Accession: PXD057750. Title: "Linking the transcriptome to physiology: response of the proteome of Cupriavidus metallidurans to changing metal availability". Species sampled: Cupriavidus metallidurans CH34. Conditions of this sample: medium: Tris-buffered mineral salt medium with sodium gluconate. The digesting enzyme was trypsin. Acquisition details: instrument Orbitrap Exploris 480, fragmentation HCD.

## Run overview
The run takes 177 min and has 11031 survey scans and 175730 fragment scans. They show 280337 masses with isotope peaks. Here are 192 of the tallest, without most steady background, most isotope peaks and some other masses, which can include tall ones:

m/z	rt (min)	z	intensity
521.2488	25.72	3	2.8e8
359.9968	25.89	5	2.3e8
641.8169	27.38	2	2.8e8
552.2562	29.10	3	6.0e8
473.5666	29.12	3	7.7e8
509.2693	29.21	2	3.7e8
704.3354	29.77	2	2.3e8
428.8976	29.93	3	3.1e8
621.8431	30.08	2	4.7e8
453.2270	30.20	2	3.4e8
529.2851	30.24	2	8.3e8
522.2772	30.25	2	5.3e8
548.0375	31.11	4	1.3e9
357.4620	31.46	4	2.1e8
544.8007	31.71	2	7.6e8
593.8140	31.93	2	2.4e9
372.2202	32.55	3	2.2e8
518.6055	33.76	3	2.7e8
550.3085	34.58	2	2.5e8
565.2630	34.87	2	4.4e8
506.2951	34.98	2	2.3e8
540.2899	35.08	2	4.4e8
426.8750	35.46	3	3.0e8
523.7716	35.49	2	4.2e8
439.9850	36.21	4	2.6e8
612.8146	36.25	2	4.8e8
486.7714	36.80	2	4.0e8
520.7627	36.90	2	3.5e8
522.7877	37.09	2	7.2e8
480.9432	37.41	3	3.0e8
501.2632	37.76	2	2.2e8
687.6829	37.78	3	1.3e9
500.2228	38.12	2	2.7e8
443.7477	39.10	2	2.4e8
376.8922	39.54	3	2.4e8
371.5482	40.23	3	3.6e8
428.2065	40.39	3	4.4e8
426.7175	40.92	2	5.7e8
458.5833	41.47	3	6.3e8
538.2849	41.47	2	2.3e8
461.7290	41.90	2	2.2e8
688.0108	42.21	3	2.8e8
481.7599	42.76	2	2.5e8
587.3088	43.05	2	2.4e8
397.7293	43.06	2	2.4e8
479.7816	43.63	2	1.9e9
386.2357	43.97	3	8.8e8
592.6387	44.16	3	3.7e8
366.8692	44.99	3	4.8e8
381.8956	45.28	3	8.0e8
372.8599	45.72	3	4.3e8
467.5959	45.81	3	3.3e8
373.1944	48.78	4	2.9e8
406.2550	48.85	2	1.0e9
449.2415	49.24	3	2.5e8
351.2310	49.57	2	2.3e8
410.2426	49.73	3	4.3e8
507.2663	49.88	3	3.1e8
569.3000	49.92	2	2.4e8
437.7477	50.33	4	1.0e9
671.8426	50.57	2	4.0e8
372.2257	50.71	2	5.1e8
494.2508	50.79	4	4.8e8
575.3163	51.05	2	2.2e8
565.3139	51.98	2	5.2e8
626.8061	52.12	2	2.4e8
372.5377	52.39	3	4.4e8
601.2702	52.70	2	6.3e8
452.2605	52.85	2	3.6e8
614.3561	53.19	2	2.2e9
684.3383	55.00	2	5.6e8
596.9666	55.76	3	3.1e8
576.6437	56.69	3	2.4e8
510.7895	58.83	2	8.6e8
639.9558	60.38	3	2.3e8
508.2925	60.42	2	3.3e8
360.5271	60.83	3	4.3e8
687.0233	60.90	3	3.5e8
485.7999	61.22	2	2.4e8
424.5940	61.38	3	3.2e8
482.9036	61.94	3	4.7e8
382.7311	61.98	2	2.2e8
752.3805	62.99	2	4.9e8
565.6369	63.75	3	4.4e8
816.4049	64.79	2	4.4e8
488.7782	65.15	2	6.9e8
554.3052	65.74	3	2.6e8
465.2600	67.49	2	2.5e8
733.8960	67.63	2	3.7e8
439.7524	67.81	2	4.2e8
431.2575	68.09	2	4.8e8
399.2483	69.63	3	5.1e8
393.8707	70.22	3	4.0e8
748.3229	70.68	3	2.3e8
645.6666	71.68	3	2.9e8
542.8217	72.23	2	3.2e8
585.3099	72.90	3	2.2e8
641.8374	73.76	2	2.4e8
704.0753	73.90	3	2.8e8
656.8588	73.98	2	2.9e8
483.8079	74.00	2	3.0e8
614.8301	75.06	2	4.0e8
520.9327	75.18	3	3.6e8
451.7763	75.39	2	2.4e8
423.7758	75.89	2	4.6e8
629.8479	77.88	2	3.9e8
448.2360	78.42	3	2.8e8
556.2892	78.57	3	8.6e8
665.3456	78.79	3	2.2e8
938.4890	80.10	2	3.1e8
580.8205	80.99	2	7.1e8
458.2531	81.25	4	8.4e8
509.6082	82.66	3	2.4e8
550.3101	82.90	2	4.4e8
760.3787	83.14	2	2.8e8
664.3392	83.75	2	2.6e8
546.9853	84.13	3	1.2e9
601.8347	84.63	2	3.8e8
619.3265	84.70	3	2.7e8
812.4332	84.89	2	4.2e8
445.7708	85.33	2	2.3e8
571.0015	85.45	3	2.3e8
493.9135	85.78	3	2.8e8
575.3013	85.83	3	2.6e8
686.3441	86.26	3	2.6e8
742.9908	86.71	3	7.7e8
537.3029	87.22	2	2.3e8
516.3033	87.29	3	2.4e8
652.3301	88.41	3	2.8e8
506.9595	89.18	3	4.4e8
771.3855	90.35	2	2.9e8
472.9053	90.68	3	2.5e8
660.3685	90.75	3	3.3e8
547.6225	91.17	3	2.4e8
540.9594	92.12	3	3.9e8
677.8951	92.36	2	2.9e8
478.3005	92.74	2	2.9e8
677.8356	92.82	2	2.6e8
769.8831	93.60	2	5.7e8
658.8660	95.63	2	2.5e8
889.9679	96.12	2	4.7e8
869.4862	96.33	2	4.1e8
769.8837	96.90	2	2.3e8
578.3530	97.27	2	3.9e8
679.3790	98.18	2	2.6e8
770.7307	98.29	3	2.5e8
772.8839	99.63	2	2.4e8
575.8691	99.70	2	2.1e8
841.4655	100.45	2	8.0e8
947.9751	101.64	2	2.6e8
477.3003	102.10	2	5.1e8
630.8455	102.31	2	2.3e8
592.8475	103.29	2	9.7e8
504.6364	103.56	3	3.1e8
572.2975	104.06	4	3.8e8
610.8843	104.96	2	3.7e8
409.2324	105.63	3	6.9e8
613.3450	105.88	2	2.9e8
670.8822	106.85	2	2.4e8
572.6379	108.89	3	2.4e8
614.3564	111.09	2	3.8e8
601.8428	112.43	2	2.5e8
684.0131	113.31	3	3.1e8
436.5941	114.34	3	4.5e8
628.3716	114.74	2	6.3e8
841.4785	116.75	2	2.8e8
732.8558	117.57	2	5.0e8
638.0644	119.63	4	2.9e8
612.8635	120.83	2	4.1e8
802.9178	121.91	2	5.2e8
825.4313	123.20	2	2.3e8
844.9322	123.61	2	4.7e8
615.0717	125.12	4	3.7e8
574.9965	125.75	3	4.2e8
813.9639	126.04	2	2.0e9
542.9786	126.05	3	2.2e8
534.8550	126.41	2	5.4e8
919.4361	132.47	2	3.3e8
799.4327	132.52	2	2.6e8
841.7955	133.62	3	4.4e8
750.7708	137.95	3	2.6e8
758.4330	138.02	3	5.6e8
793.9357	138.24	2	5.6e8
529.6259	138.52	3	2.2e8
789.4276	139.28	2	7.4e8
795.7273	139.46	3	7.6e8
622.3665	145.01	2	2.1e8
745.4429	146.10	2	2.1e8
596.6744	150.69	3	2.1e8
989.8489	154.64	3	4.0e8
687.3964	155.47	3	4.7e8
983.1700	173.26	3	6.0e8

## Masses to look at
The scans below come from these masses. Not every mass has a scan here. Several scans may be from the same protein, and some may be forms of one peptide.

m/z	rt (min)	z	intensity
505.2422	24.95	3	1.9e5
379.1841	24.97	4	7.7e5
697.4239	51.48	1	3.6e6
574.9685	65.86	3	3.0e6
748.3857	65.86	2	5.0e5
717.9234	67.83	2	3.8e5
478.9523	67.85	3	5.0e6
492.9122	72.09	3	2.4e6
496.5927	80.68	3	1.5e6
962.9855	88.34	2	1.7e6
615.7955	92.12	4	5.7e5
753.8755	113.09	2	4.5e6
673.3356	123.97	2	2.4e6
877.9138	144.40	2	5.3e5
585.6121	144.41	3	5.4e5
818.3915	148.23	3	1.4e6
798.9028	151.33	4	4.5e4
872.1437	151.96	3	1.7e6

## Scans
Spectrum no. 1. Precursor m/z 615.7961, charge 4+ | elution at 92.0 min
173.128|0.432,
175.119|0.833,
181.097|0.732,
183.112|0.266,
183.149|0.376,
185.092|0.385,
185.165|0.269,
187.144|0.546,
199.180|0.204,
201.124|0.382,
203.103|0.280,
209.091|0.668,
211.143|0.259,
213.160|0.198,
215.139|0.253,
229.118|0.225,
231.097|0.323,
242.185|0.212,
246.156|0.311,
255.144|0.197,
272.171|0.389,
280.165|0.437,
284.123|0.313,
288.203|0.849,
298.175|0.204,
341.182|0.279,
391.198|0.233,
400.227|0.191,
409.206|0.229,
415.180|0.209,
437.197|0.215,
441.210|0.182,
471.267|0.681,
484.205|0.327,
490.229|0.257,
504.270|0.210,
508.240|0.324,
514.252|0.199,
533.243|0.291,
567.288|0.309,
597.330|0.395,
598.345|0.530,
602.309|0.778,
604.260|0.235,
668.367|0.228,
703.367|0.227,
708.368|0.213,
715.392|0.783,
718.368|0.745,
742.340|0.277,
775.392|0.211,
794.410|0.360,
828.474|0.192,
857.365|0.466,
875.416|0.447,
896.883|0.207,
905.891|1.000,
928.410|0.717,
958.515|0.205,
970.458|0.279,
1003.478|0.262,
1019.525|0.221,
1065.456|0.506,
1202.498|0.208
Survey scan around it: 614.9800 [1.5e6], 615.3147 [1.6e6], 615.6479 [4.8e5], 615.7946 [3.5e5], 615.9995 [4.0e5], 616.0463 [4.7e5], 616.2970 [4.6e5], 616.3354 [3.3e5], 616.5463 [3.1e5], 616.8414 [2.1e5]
Best hit: (-17.03)-QPVTIKPGGSYFHHADSFAMMR
Conf.: 99%
From: 3-oxoacid CoA-transferase, subunit B (Rmet_3668, Q1LH36)
Interpreted peaks: [(175.119, "y1"), (181.097, "a2"), (209.091, "b2"), (280.165, "a3"), (298.175, "int(PVT)"), (391.198, "b4-18"), (409.206, "b4"), (437.197, "y3"), (490.229, "y4-18"), (508.240, "y4"), (533.243, "y9^2"), (604.260, "y16^3"), (742.340, "y6"), (857.365, "y7"), (896.883, "y16-18^2"), (905.891, "y16^2"), (928.410, "y8"), (1003.478, "b19-18^2"), (1065.456, "y9"), (1202.498, "y10")]

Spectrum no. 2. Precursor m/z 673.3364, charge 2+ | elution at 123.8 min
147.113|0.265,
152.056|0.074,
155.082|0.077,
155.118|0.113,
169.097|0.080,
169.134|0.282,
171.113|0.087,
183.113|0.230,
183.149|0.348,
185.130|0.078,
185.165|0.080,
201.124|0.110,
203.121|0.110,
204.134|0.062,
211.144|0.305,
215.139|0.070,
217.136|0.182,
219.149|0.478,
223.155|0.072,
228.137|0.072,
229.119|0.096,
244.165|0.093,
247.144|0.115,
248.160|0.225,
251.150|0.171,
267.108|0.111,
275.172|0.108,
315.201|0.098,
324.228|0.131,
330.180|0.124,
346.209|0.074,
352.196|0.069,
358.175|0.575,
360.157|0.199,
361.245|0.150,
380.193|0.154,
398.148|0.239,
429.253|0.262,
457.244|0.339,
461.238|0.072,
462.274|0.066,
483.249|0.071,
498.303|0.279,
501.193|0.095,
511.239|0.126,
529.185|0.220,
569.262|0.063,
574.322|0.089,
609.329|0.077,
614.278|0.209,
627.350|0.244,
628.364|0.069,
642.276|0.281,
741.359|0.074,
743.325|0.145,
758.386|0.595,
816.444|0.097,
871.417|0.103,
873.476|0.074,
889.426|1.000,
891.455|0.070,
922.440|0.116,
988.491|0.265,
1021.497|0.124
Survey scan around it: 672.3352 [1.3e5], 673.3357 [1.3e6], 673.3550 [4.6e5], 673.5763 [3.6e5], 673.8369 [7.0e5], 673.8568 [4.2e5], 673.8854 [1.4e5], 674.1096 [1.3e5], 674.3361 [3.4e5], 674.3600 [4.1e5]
Best hit: (-17.03)-QVFVMMEHLTK
Conf.: 99%
From: 3-oxoacid CoA-transferase, subunit B (Rmet_3668, Q1LH36)
Interpreted peaks: [(147.113, "y1"), (183.113, "a2"), (215.139, "int(LT)"), (219.149, "int(VF-28)"), (223.155, "int(HL-28)"), (247.144, "int(VF)"), (248.160, "y2"), (251.150, "int(HL)"), (267.108, "int(EH)"), (330.180, "a3"), (346.209, "int(VFV)"), (352.196, "int(HLT)"), (358.175, "b3"), (361.245, "y3"), (380.193, "int(EHL)"), (398.148, "int(MEH)"), (457.244, "b4"), (498.303, "y4"), (529.185, "int(MMEH)"), (609.329, "y5-18"), (627.350, "y5"), (741.359, "y6-17"), (758.386, "y6"), (871.417, "y7-18"), (889.426, "y7"), (988.491, "y8")]

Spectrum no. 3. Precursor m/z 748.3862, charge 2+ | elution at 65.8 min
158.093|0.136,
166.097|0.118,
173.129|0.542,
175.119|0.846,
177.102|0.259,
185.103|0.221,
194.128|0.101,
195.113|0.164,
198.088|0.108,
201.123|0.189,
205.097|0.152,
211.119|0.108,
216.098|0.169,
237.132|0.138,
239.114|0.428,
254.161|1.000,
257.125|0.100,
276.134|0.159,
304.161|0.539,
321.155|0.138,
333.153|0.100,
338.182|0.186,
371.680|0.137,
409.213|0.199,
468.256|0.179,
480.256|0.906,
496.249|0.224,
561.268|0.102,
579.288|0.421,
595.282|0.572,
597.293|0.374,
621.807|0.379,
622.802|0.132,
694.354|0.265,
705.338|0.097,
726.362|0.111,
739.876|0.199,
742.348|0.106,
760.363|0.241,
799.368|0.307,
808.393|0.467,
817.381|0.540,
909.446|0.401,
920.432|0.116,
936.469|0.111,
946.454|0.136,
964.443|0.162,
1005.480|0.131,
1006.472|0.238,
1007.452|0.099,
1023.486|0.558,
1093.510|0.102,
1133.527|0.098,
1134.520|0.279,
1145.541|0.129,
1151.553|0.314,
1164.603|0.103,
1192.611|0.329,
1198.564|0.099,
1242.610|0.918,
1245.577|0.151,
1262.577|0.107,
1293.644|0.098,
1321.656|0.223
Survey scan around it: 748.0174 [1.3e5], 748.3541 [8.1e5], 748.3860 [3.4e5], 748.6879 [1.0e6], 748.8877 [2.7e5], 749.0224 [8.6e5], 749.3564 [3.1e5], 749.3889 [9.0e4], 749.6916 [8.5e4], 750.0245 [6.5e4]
Best hit: PRPPQFATPAEER
Conf.: 85%
From: Ribulose-5-phosphate 4-epimerase or aldolase (Rmet_1848, Q1LM99)
Interpreted peaks: [(158.093, "y1-17"), (175.119, "y1"), (237.132, "b2-17"), (254.161, "b2"), (304.161, "y2"), (621.807, "y11^2"), (739.876, "parent-17^2"), (1192.611, "b11"), (1242.610, "y11"), (1321.656, "b12")]

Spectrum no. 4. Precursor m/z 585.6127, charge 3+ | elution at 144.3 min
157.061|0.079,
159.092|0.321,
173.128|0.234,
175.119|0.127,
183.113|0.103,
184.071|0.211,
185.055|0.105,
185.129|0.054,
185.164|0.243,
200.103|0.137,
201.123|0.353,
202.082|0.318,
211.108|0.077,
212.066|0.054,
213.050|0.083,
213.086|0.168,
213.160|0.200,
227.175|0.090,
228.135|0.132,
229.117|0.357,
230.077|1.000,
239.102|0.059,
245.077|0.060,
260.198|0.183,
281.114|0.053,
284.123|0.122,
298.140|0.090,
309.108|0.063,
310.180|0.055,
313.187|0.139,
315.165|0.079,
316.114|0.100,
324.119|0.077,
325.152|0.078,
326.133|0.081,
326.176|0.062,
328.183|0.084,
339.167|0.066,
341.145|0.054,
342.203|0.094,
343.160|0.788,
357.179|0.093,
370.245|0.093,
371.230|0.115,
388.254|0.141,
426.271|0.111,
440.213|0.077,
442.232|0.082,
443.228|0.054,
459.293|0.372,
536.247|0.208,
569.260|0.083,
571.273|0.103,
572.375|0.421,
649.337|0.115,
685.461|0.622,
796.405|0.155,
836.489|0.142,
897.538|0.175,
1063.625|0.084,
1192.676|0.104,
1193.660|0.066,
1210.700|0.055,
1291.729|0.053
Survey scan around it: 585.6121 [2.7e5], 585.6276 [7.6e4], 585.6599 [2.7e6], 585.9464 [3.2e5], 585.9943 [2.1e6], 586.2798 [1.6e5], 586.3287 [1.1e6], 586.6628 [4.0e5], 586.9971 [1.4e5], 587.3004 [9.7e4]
Best hit: TVDEAAWWFITMER
Conf.: 90%
From: Ribulose-5-phosphate 4-epimerase or aldolase (Rmet_1848, Q1LM99)
Interpreted peaks: [(159.092, "imm. W"), (173.128, "a2"), (175.119, "y1"), (183.113, "b2-18"), (201.123, "b2"), (298.140, "b3-18"), (536.247, "y4"), (569.260, "b6-18"), (649.337, "y5"), (796.405, "y6")]

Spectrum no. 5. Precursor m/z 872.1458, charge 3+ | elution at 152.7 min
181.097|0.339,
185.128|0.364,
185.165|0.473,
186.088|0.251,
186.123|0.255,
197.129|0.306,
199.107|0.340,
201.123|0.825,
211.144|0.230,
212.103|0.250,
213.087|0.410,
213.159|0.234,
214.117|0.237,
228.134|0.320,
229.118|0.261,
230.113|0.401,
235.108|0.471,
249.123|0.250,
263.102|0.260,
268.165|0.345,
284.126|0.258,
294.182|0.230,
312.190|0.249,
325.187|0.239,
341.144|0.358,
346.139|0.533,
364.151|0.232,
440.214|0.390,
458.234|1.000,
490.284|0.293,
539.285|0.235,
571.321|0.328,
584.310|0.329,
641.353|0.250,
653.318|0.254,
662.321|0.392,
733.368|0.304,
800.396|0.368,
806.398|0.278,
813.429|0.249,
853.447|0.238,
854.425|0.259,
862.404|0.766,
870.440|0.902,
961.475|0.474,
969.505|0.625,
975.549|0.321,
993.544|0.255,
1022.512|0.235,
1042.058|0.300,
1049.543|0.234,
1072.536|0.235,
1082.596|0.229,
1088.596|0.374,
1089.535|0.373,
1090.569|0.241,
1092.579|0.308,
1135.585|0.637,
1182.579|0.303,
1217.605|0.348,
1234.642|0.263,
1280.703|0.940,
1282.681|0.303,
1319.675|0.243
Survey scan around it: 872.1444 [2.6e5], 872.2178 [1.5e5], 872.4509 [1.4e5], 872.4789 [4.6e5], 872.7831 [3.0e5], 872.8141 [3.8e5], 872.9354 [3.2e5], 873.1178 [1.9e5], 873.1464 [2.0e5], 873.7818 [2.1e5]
Best hit: DIPDGAVVNLGIGLPTLVGNQLPADR
Conf.: 90%
From: 3-oxoacid CoA-transferase, subunit B (Rmet_3668, Q1LH36)
Interpreted peaks: [(181.097, "y3^2"), (201.123, "a2"), (228.134, "int(GAV)"), (229.118, "b2"), (268.165, "int(GLP)"), (284.126, "int(PAD)"), (294.182, "int(LPT-18)"), (312.190, "int(LPT)"), (341.144, "int(PDGA)"), (440.214, "int(PDGAV)"), (458.234, "y4"), (539.285, "int(PDGAVV)"), (571.321, "y5"), (813.429, "y7"), (870.440, "y8"), (969.505, "y9"), (1082.596, "y10"), (1280.703, "y12")]

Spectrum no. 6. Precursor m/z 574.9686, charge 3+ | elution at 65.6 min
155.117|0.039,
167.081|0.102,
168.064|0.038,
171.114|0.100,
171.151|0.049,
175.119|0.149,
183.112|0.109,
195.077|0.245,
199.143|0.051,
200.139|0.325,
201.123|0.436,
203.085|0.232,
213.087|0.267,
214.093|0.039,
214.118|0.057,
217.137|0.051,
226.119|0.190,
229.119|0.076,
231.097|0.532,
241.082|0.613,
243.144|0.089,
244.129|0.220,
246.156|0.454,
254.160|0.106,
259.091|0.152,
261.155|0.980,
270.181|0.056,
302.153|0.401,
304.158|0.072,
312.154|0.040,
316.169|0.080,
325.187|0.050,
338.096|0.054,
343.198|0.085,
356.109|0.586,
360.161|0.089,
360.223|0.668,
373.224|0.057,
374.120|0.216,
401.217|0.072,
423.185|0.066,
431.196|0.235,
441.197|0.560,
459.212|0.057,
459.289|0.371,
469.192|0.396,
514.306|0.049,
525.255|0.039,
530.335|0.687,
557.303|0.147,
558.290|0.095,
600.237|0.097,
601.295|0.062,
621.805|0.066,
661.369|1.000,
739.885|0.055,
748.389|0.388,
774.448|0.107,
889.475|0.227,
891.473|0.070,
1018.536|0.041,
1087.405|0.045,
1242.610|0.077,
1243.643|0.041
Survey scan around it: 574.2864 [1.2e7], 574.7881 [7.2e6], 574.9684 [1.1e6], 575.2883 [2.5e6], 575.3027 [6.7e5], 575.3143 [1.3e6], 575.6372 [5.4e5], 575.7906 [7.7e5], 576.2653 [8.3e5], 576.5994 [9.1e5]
Best hit: NLPRPPQFATPAEER
Conf.: 30%
From: Ribulose-5-phosphate 4-epimerase or aldolase (Rmet_1848, Q1LM99), if the peptide is right
Interpreted peaks: [(175.119, "y1"), (200.139, "a2"), (304.158, "y2"), (325.187, "b3"), (601.295, "y5"), (621.805, "y11^2"), (748.389, "y13^2"), (1242.610, "y11")]
Probably mixed in: EEDIMAVVNK, charge 2, m/z 574.29; its peaks: b2 259.091, y2 261.155, y3 360.223, b3 374.120, y4 459.289, y6 661.369, y7 774.448, y8 889.475

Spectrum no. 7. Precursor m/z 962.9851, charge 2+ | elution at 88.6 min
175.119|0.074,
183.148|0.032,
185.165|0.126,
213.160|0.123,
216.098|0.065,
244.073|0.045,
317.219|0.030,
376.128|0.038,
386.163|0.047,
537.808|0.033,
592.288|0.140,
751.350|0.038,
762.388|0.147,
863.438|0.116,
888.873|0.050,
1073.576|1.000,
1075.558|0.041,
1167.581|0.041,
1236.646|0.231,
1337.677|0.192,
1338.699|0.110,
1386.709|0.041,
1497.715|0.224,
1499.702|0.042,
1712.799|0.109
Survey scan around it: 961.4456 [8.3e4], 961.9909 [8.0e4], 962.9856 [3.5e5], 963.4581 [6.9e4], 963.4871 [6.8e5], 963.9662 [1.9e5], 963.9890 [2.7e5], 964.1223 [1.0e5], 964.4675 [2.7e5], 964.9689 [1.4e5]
Best hit: IVSQC(+57.02)TYPLTGIGC(+57.02)VTR
Conf.: 99%
From: 3-oxoacid CoA-transferase, subunit B (Rmet_3668, Q1LH36)
Interpreted peaks: [(175.119, "y1"), (185.165, "a2"), (213.160, "b2"), (216.098, "int(SQ)"), (376.128, "int(SQC(+57.02))"), (592.288, "y5"), (762.388, "y7"), (863.438, "y8"), (1073.576, "y10"), (1236.646, "y11"), (1337.677, "y12"), (1497.715, "y13"), (1712.799, "y15")]

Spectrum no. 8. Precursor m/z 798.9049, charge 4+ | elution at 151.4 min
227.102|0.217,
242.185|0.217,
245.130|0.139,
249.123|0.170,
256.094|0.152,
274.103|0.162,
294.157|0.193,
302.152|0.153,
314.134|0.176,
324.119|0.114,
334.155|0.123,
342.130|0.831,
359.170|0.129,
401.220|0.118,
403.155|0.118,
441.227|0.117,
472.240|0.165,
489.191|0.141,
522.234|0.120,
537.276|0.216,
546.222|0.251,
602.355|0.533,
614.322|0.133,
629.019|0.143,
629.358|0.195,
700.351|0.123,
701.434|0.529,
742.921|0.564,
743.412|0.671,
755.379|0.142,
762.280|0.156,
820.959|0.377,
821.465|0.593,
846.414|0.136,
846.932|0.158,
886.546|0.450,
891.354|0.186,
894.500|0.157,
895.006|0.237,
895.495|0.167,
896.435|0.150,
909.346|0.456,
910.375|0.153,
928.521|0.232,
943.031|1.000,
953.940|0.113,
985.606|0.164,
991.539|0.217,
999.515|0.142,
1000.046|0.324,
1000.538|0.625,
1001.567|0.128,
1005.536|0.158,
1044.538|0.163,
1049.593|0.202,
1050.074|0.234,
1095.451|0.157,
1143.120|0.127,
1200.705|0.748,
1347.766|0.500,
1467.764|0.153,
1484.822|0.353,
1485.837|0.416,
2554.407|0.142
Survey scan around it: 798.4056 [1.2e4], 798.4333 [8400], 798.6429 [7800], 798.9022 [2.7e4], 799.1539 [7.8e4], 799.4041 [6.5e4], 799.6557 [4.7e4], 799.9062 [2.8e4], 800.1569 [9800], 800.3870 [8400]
Best hit: DPEFGDTFWVNPFGVHFSQVK(+57.02)VSNLIR
Conf.: 90%
From: Ribulose-5-phosphate 4-epimerase or aldolase (Rmet_1848, Q1LM99)
Interpreted peaks: [(227.102, "int(PE)"), (245.130, "int(PF)"), (249.123, "int(TF)"), (256.094, "int(GDT-18)"), (274.103, "int(GDT)"), (294.157, "int(GVH)"), (302.152, "int(PFG)"), (314.134, "a3"), (324.119, "b3-18"), (334.155, "int(FW)"), (342.130, "b3"), (359.170, "int(NPF)"), (401.220, "int(PFGV)"), (441.227, "int(FGVH)"), (489.191, "b4"), (546.222, "b5"), (602.355, "y5"), (629.019, "y16^3"), (629.358, "y16^3 isotope"), (701.434, "y6"), (742.921, "y12^2"), (762.280, "b7"), (820.959, "y14^2"), (821.465, "y14^2 isotope"), (886.546, "y7"), (891.354, "b8-18"), (894.500, "y15^2"), (895.006, "y15^2 isotope"), (909.346, "b8"), (943.031, "y16^2"), (985.606, "y8"), (991.539, "y17-17^2"), (1000.046, "y17^2"), (1049.593, "y18^2"), (1095.451, "b9"), (1200.705, "y10"), (1347.766, "y11"), (1484.822, "y12"), (1485.837, "y12 isotope")]

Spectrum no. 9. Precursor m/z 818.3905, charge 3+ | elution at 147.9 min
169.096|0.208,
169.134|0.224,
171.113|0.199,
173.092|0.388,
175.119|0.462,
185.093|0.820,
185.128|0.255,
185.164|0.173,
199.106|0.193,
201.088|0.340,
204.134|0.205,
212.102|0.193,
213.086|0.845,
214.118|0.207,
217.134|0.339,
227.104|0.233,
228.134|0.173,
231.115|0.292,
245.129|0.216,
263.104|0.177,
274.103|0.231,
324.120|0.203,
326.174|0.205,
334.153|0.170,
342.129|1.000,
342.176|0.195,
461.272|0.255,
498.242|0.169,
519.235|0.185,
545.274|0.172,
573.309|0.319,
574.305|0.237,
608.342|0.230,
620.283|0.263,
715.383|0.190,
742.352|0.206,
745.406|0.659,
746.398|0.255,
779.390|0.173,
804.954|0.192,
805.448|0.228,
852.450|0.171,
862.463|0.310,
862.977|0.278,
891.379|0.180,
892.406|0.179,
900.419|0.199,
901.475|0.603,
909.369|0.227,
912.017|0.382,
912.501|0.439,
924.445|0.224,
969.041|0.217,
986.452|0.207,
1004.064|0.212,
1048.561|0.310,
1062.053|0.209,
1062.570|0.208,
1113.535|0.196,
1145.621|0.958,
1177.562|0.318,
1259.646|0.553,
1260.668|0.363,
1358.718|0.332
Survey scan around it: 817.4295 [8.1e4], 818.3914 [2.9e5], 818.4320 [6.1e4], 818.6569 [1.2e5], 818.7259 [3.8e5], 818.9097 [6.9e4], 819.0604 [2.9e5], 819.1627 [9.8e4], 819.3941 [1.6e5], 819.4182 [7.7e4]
Compared with scan 8, the neutral mass is about 739.44 Da lighter. Shared peaks include scan 8's b3. Shifted by that mass, divided by the ion's charge: scan 8's y10 to 461.272 (y4 here), y16^2 to 573.309 (y10^2 here).
Best hit: DPEFGDTFWVNPFGVHFSQVK
Conf.: 99%
From: Ribulose-5-phosphate 4-epimerase or aldolase (Rmet_1848, Q1LM99)
Interpreted peaks: [(185.093, "a2"), (213.086, "b2"), (274.103, "int(GDT)"), (324.120, "b3-18"), (342.129, "b3"), (461.272, "y4"), (573.309, "y10^2"), (608.342, "y5"), (745.406, "y6"), (901.475, "y8"), (909.369, "b8"), (1048.561, "y9"), (1145.621, "y10"), (1259.646, "y11"), (1358.718, "y12")]

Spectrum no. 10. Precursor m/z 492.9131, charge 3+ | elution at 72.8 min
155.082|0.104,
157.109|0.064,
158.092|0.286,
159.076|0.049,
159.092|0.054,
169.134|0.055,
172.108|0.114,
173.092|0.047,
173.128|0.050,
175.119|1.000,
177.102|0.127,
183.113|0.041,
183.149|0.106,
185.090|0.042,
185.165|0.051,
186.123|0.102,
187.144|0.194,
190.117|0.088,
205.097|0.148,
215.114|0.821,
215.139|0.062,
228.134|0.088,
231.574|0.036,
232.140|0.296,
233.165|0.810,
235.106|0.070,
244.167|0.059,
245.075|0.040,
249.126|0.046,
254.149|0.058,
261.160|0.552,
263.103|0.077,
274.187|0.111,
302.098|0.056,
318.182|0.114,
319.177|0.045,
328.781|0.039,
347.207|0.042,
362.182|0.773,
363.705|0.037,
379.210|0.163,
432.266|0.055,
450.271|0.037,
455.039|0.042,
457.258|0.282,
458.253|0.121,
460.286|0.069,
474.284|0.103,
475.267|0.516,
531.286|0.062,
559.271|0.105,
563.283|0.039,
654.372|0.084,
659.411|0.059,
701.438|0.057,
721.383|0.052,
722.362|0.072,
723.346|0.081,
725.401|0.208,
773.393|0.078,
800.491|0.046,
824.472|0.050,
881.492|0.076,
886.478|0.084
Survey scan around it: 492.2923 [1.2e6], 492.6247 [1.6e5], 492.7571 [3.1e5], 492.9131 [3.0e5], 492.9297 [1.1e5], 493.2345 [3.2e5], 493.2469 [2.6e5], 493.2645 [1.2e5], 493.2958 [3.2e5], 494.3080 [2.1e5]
Best hit: FGFDEGVAGHITAR
Conf.: 99%
From: Ribulose-5-phosphate 4-epimerase or aldolase (Rmet_1848, Q1LM99)
Interpreted peaks: [(157.109, "y1-18"), (158.092, "y1-17"), (175.119, "y1"), (177.102, "a2"), (205.097, "b2"), (228.134, "int(GVA)"), (302.098, "int(DEG)"), (319.177, "y6-17^2"), (347.207, "y3"), (379.210, "int(AGHI)"), (460.286, "y4"), (563.283, "y11^2"), (654.372, "y6"), (725.401, "y7"), (824.472, "y8"), (881.492, "y9")]

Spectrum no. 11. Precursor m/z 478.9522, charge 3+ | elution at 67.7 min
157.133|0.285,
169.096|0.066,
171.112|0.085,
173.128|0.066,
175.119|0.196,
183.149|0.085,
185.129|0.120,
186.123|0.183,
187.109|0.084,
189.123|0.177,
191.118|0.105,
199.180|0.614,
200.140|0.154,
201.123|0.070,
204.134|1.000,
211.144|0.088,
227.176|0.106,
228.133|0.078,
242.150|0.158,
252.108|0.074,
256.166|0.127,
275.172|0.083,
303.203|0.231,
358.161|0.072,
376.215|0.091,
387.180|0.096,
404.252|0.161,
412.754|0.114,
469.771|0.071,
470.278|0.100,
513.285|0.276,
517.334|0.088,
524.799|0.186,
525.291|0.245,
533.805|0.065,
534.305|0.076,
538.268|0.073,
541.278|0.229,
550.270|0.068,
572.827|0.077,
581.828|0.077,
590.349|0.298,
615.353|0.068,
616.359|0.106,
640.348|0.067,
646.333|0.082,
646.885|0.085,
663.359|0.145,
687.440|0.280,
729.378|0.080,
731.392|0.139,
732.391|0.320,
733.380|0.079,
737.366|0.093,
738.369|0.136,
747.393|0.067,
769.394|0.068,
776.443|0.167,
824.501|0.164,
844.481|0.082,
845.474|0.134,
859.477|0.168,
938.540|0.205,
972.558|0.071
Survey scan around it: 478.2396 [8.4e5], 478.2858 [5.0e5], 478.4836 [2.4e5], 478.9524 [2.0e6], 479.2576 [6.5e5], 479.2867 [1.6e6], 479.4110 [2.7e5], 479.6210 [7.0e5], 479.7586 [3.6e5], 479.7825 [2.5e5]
Best hit: AAILQNHGLLTVGK
Conf.: 99%
From: Ribulose-5-phosphate 4-epimerase or aldolase (Rmet_1848, Q1LM99)
Interpreted peaks: [(186.123, "y2-18"), (187.109, "y2-17"), (204.134, "y2"), (256.166, "b3"), (303.203, "y3"), (404.252, "y4"), (412.754, "y8^2"), (469.771, "y9^2"), (517.334, "y5"), (524.799, "y10-18^2"), (525.291, "y10-17^2"), (533.805, "y10^2"), (534.305, "y10^2 isotope"), (581.828, "y11-17^2"), (590.349, "y11^2"), (616.359, "b12^2"), (646.885, "y12^2"), (687.440, "y7"), (731.392, "b7-17"), (824.501, "y8"), (938.540, "y9")]

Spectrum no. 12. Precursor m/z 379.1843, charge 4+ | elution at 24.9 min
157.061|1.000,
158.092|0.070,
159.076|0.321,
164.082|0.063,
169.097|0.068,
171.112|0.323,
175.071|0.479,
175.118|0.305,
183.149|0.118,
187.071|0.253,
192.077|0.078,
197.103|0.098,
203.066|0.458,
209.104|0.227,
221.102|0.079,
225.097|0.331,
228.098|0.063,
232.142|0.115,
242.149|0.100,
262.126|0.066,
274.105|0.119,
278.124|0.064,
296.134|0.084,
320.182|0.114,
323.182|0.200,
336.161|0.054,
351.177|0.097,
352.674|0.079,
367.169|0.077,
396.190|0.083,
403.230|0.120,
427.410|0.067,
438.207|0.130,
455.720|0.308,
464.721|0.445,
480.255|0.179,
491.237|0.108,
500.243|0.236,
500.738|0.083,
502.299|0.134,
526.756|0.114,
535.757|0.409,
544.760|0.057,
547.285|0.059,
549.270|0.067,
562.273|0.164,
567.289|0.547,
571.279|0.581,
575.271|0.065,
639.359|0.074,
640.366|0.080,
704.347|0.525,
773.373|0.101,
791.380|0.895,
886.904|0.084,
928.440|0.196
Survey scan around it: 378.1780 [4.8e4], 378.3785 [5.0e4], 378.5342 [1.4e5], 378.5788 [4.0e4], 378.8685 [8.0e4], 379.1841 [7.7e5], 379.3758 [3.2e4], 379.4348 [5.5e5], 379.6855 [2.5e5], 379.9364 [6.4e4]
Best hit: SDAVAAAHSHSTFGR
Conf.: 99%
From: Ribulose-5-phosphate 4-epimerase or aldolase (Rmet_1848, Q1LM99)
Interpreted peaks: [(158.092, "y1-17"), (159.076, "int(DA-28)"), (171.112, "int(AV)"), (175.071, "a2"), (175.118, "y1"), (187.071, "int(DA)"), (197.103, "int(HS-28)"), (203.066, "b2"), (209.104, "int(AH)"), (225.097, "int(HS)"), (232.142, "y2"), (242.149, "int(AVA)"), (274.105, "b3"), (278.124, "int(AHS-18)"), (296.134, "int(AHS)"), (351.177, "int(AAAH)"), (352.674, "y6^2"), (396.190, "y7^2"), (455.720, "y8-18^2"), (464.721, "y8^2"), (480.255, "y4"), (491.237, "y9-18^2"), (500.243, "y9^2"), (526.756, "y10-18^2"), (535.757, "y10^2"), (549.270, "y5-18"), (562.273, "y11-18^2"), (567.289, "y5"), (571.279, "y11^2"), (704.347, "y6"), (773.373, "y7-18"), (791.380, "y7"), (928.440, "y8")]

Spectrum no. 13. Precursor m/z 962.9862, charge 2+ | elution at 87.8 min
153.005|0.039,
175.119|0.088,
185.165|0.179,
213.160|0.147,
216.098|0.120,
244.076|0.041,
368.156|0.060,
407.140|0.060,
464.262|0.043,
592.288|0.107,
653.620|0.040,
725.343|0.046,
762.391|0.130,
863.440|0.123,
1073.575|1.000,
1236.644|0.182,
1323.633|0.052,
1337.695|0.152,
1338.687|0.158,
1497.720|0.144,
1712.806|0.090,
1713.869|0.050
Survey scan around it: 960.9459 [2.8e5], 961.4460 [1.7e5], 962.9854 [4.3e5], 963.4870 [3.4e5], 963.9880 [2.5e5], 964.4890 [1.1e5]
The same precursor as scan 7. Shared peaks include that scan's y5, y7, y8, y10, y11, y12, y13 and y15.
Best hit: IVSQC(+57.02)TYPLTGIGC(+57.02)VTR
Conf.: 99%
From: 3-oxoacid CoA-transferase, subunit B (Rmet_3668, Q1LH36)
Interpreted peaks: [(175.119, "y1"), (185.165, "a2"), (213.160, "b2"), (216.098, "int(SQ)"), (592.288, "y5"), (762.391, "y7"), (863.440, "y8"), (1073.575, "y10"), (1236.644, "y11"), (1337.695, "y12"), (1338.687, "y12 isotope"), (1497.720, "y13"), (1712.806, "y15")]

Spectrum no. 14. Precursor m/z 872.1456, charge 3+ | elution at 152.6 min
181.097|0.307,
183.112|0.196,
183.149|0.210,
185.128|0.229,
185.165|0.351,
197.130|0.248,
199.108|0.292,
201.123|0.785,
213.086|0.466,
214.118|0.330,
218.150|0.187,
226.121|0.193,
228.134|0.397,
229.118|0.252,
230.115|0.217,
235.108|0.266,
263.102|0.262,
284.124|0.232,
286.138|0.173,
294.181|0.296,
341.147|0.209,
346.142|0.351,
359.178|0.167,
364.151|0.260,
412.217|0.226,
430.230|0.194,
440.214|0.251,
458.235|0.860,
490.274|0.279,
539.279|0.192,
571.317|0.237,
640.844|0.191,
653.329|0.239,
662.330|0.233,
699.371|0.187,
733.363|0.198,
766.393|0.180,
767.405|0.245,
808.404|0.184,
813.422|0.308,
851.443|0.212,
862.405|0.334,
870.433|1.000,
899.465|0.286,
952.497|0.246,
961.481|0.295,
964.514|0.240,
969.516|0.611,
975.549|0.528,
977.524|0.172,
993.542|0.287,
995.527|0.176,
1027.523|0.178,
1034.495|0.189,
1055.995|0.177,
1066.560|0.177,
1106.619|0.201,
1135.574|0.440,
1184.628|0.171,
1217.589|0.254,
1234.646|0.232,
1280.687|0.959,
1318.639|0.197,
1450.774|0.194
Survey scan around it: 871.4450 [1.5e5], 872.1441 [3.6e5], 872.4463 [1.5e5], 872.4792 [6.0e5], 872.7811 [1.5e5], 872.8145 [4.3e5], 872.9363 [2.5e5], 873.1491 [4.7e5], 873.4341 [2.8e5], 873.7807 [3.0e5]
Same precursor as scan 5 and at about the same time. Shared peaks include scan 5's b2, y3^2, y4, y5, y7, y8, y9 and y12.
Best hit: DIPDGAVVNLGIGLPTLVGNQLPADR
Conf.: 90%
From: 3-oxoacid CoA-transferase, subunit B (Rmet_3668, Q1LH36)
Interpreted peaks: [(181.097, "y3^2"), (201.123, "a2"), (228.134, "int(GAV)"), (229.118, "b2"), (284.124, "int(PAD)"), (341.147, "int(PDGA)"), (440.214, "int(PDGAV)"), (458.235, "y4"), (539.279, "int(PDGAVV)"), (571.317, "y5"), (640.844, "y12^2"), (699.371, "y6"), (767.405, "b8"), (813.422, "y7"), (870.433, "y8"), (952.497, "y9-17"), (969.516, "y9"), (1034.495, "b11-17"), (1280.687, "y12"), (1450.774, "y14")]

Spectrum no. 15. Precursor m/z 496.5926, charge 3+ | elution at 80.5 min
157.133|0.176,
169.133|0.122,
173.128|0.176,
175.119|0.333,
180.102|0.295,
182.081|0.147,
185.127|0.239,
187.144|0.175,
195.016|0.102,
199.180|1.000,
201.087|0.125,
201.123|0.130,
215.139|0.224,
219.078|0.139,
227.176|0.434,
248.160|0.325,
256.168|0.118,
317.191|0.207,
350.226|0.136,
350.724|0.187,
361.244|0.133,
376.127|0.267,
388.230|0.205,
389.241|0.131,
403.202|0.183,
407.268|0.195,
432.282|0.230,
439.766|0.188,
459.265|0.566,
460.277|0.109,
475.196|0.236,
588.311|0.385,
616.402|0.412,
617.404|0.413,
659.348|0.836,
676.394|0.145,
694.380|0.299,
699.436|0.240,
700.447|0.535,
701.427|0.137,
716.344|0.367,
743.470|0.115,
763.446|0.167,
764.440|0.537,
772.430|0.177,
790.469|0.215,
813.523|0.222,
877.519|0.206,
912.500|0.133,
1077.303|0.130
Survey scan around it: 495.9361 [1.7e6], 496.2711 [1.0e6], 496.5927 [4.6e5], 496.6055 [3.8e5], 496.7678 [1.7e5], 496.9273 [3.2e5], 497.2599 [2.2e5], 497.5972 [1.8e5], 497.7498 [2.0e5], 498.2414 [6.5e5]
Best hit: SC(+57.02)QVQLLAEAAAAR
Conf.: 99%
From: Ribulose-5-phosphate 4-epimerase or aldolase (Rmet_1848, Q1LM99)
Interpreted peaks: [(175.119, "y1"), (317.191, "y3"), (376.127, "b3"), (388.230, "y4"), (459.265, "y5"), (475.196, "b4"), (588.311, "y6"), (659.348, "y7"), (716.344, "b6"), (772.430, "y8")]

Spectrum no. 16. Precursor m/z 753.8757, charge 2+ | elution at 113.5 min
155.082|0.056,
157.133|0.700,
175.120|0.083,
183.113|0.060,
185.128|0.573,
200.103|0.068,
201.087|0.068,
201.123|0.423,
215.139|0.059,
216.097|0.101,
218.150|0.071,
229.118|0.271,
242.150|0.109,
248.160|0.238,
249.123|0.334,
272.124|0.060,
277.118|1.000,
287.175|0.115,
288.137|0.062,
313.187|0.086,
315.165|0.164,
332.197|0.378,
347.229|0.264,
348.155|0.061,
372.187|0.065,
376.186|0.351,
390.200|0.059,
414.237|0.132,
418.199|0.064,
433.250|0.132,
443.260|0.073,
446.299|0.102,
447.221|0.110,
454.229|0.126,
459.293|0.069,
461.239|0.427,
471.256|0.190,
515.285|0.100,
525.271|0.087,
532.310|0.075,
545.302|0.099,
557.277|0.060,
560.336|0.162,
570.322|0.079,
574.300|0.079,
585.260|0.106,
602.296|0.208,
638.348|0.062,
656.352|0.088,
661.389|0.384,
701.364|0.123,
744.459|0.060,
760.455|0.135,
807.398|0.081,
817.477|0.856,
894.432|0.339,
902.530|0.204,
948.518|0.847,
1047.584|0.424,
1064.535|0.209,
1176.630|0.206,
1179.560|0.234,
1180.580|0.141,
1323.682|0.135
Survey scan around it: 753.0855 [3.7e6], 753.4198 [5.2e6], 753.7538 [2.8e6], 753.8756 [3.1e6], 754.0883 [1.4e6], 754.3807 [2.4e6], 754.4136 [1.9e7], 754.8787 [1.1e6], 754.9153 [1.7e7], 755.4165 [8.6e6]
Best hit: DLVDGLSFDELQR
Conf.: 90%
From: 3-oxoacid CoA-transferase, subunit B (Rmet_3668, Q1LH36)
Interpreted peaks: [(175.120, "y1"), (201.123, "a2"), (229.118, "b2"), (545.302, "y4"), (807.398, "y6"), (894.432, "y7"), (1064.535, "y9"), (1179.560, "y10")]
Probably mixed in: AIFEVMGVTNVVTK, charge 2, m/z 754.41; its peaks: b2 185.128, y2 248.160, b3 332.197, y3 347.229, y4 446.299, b4 461.239, y5 560.336, y6 661.389, y7 760.455, y8 817.477, y9 948.518, y10 1047.584, y11 1176.630

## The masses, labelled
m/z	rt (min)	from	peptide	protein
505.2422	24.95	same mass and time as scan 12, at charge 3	SDAVAAAHSHSTFGR	Ribulose-5-phosphate 4-epimerase or aldolase (Q1LM99)
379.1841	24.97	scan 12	SDAVAAAHSHSTFGR	Ribulose-5-phosphate 4-epimerase or aldolase (Q1LM99)
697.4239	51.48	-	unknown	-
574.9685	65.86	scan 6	NLPRPPQFATPAEER (only a guess)	Ribulose-5-phosphate 4-epimerase or aldolase (Q1LM99), if the peptide is right
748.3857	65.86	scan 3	PRPPQFATPAEER	Ribulose-5-phosphate 4-epimerase or aldolase (Q1LM99)
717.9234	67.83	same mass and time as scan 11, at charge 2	AAILQNHGLLTVGK	Ribulose-5-phosphate 4-epimerase or aldolase (Q1LM99)
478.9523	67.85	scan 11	AAILQNHGLLTVGK	Ribulose-5-phosphate 4-epimerase or aldolase (Q1LM99)
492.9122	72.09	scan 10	FGFDEGVAGHITAR	Ribulose-5-phosphate 4-epimerase or aldolase (Q1LM99)
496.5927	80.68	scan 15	SC(+57.02)QVQLLAEAAAAR	Ribulose-5-phosphate 4-epimerase or aldolase (Q1LM99)
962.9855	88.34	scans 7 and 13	IVSQC(+57.02)TYPLTGIGC(+57.02)VTR	3-oxoacid CoA-transferase, subunit B (Q1LH36)
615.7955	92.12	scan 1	(-17.03)-QPVTIKPGGSYFHHADSFAMMR	3-oxoacid CoA-transferase, subunit B (Q1LH36)
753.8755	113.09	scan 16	DLVDGLSFDELQR	3-oxoacid CoA-transferase, subunit B (Q1LH36)
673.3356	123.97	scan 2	(-17.03)-QVFVMMEHLTK	3-oxoacid CoA-transferase, subunit B (Q1LH36)
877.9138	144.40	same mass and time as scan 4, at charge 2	TVDEAAWWFITMER	Ribulose-5-phosphate 4-epimerase or aldolase (Q1LM99)
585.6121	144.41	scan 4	TVDEAAWWFITMER	Ribulose-5-phosphate 4-epimerase or aldolase (Q1LM99)
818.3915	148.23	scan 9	DPEFGDTFWVNPFGVHFSQVK	Ribulose-5-phosphate 4-epimerase or aldolase (Q1LM99)
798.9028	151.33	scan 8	DPEFGDTFWVNPFGVHFSQVK(+57.02)VSNLIR	Ribulose-5-phosphate 4-epimerase or aldolase (Q1LM99)
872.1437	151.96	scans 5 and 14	DIPDGAVVNLGIGLPTLVGNQLPADR	3-oxoacid CoA-transferase, subunit B (Q1LH36)

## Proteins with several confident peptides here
- Scans 1, 2, 5, 7, 13, 14 and 16: 5 peptides of 3-oxoacid CoA-transferase, subunit B (Rmet_3668, Q1LH36). These scans cover residues 16-41, 73-94, 140-150, 156-172 and 191-203 of its 215 residues.
- Scans 3, 4, 8, 9, 10, 11, 12 and 15: 8 peptides of Ribulose-5-phosphate 4-epimerase or aldolase (Rmet_1848, Q1LM99). These scans cover residues 26-38, 55-95, 125-139 and 190-231 of its 277 residues. Scan 6 may belong here too.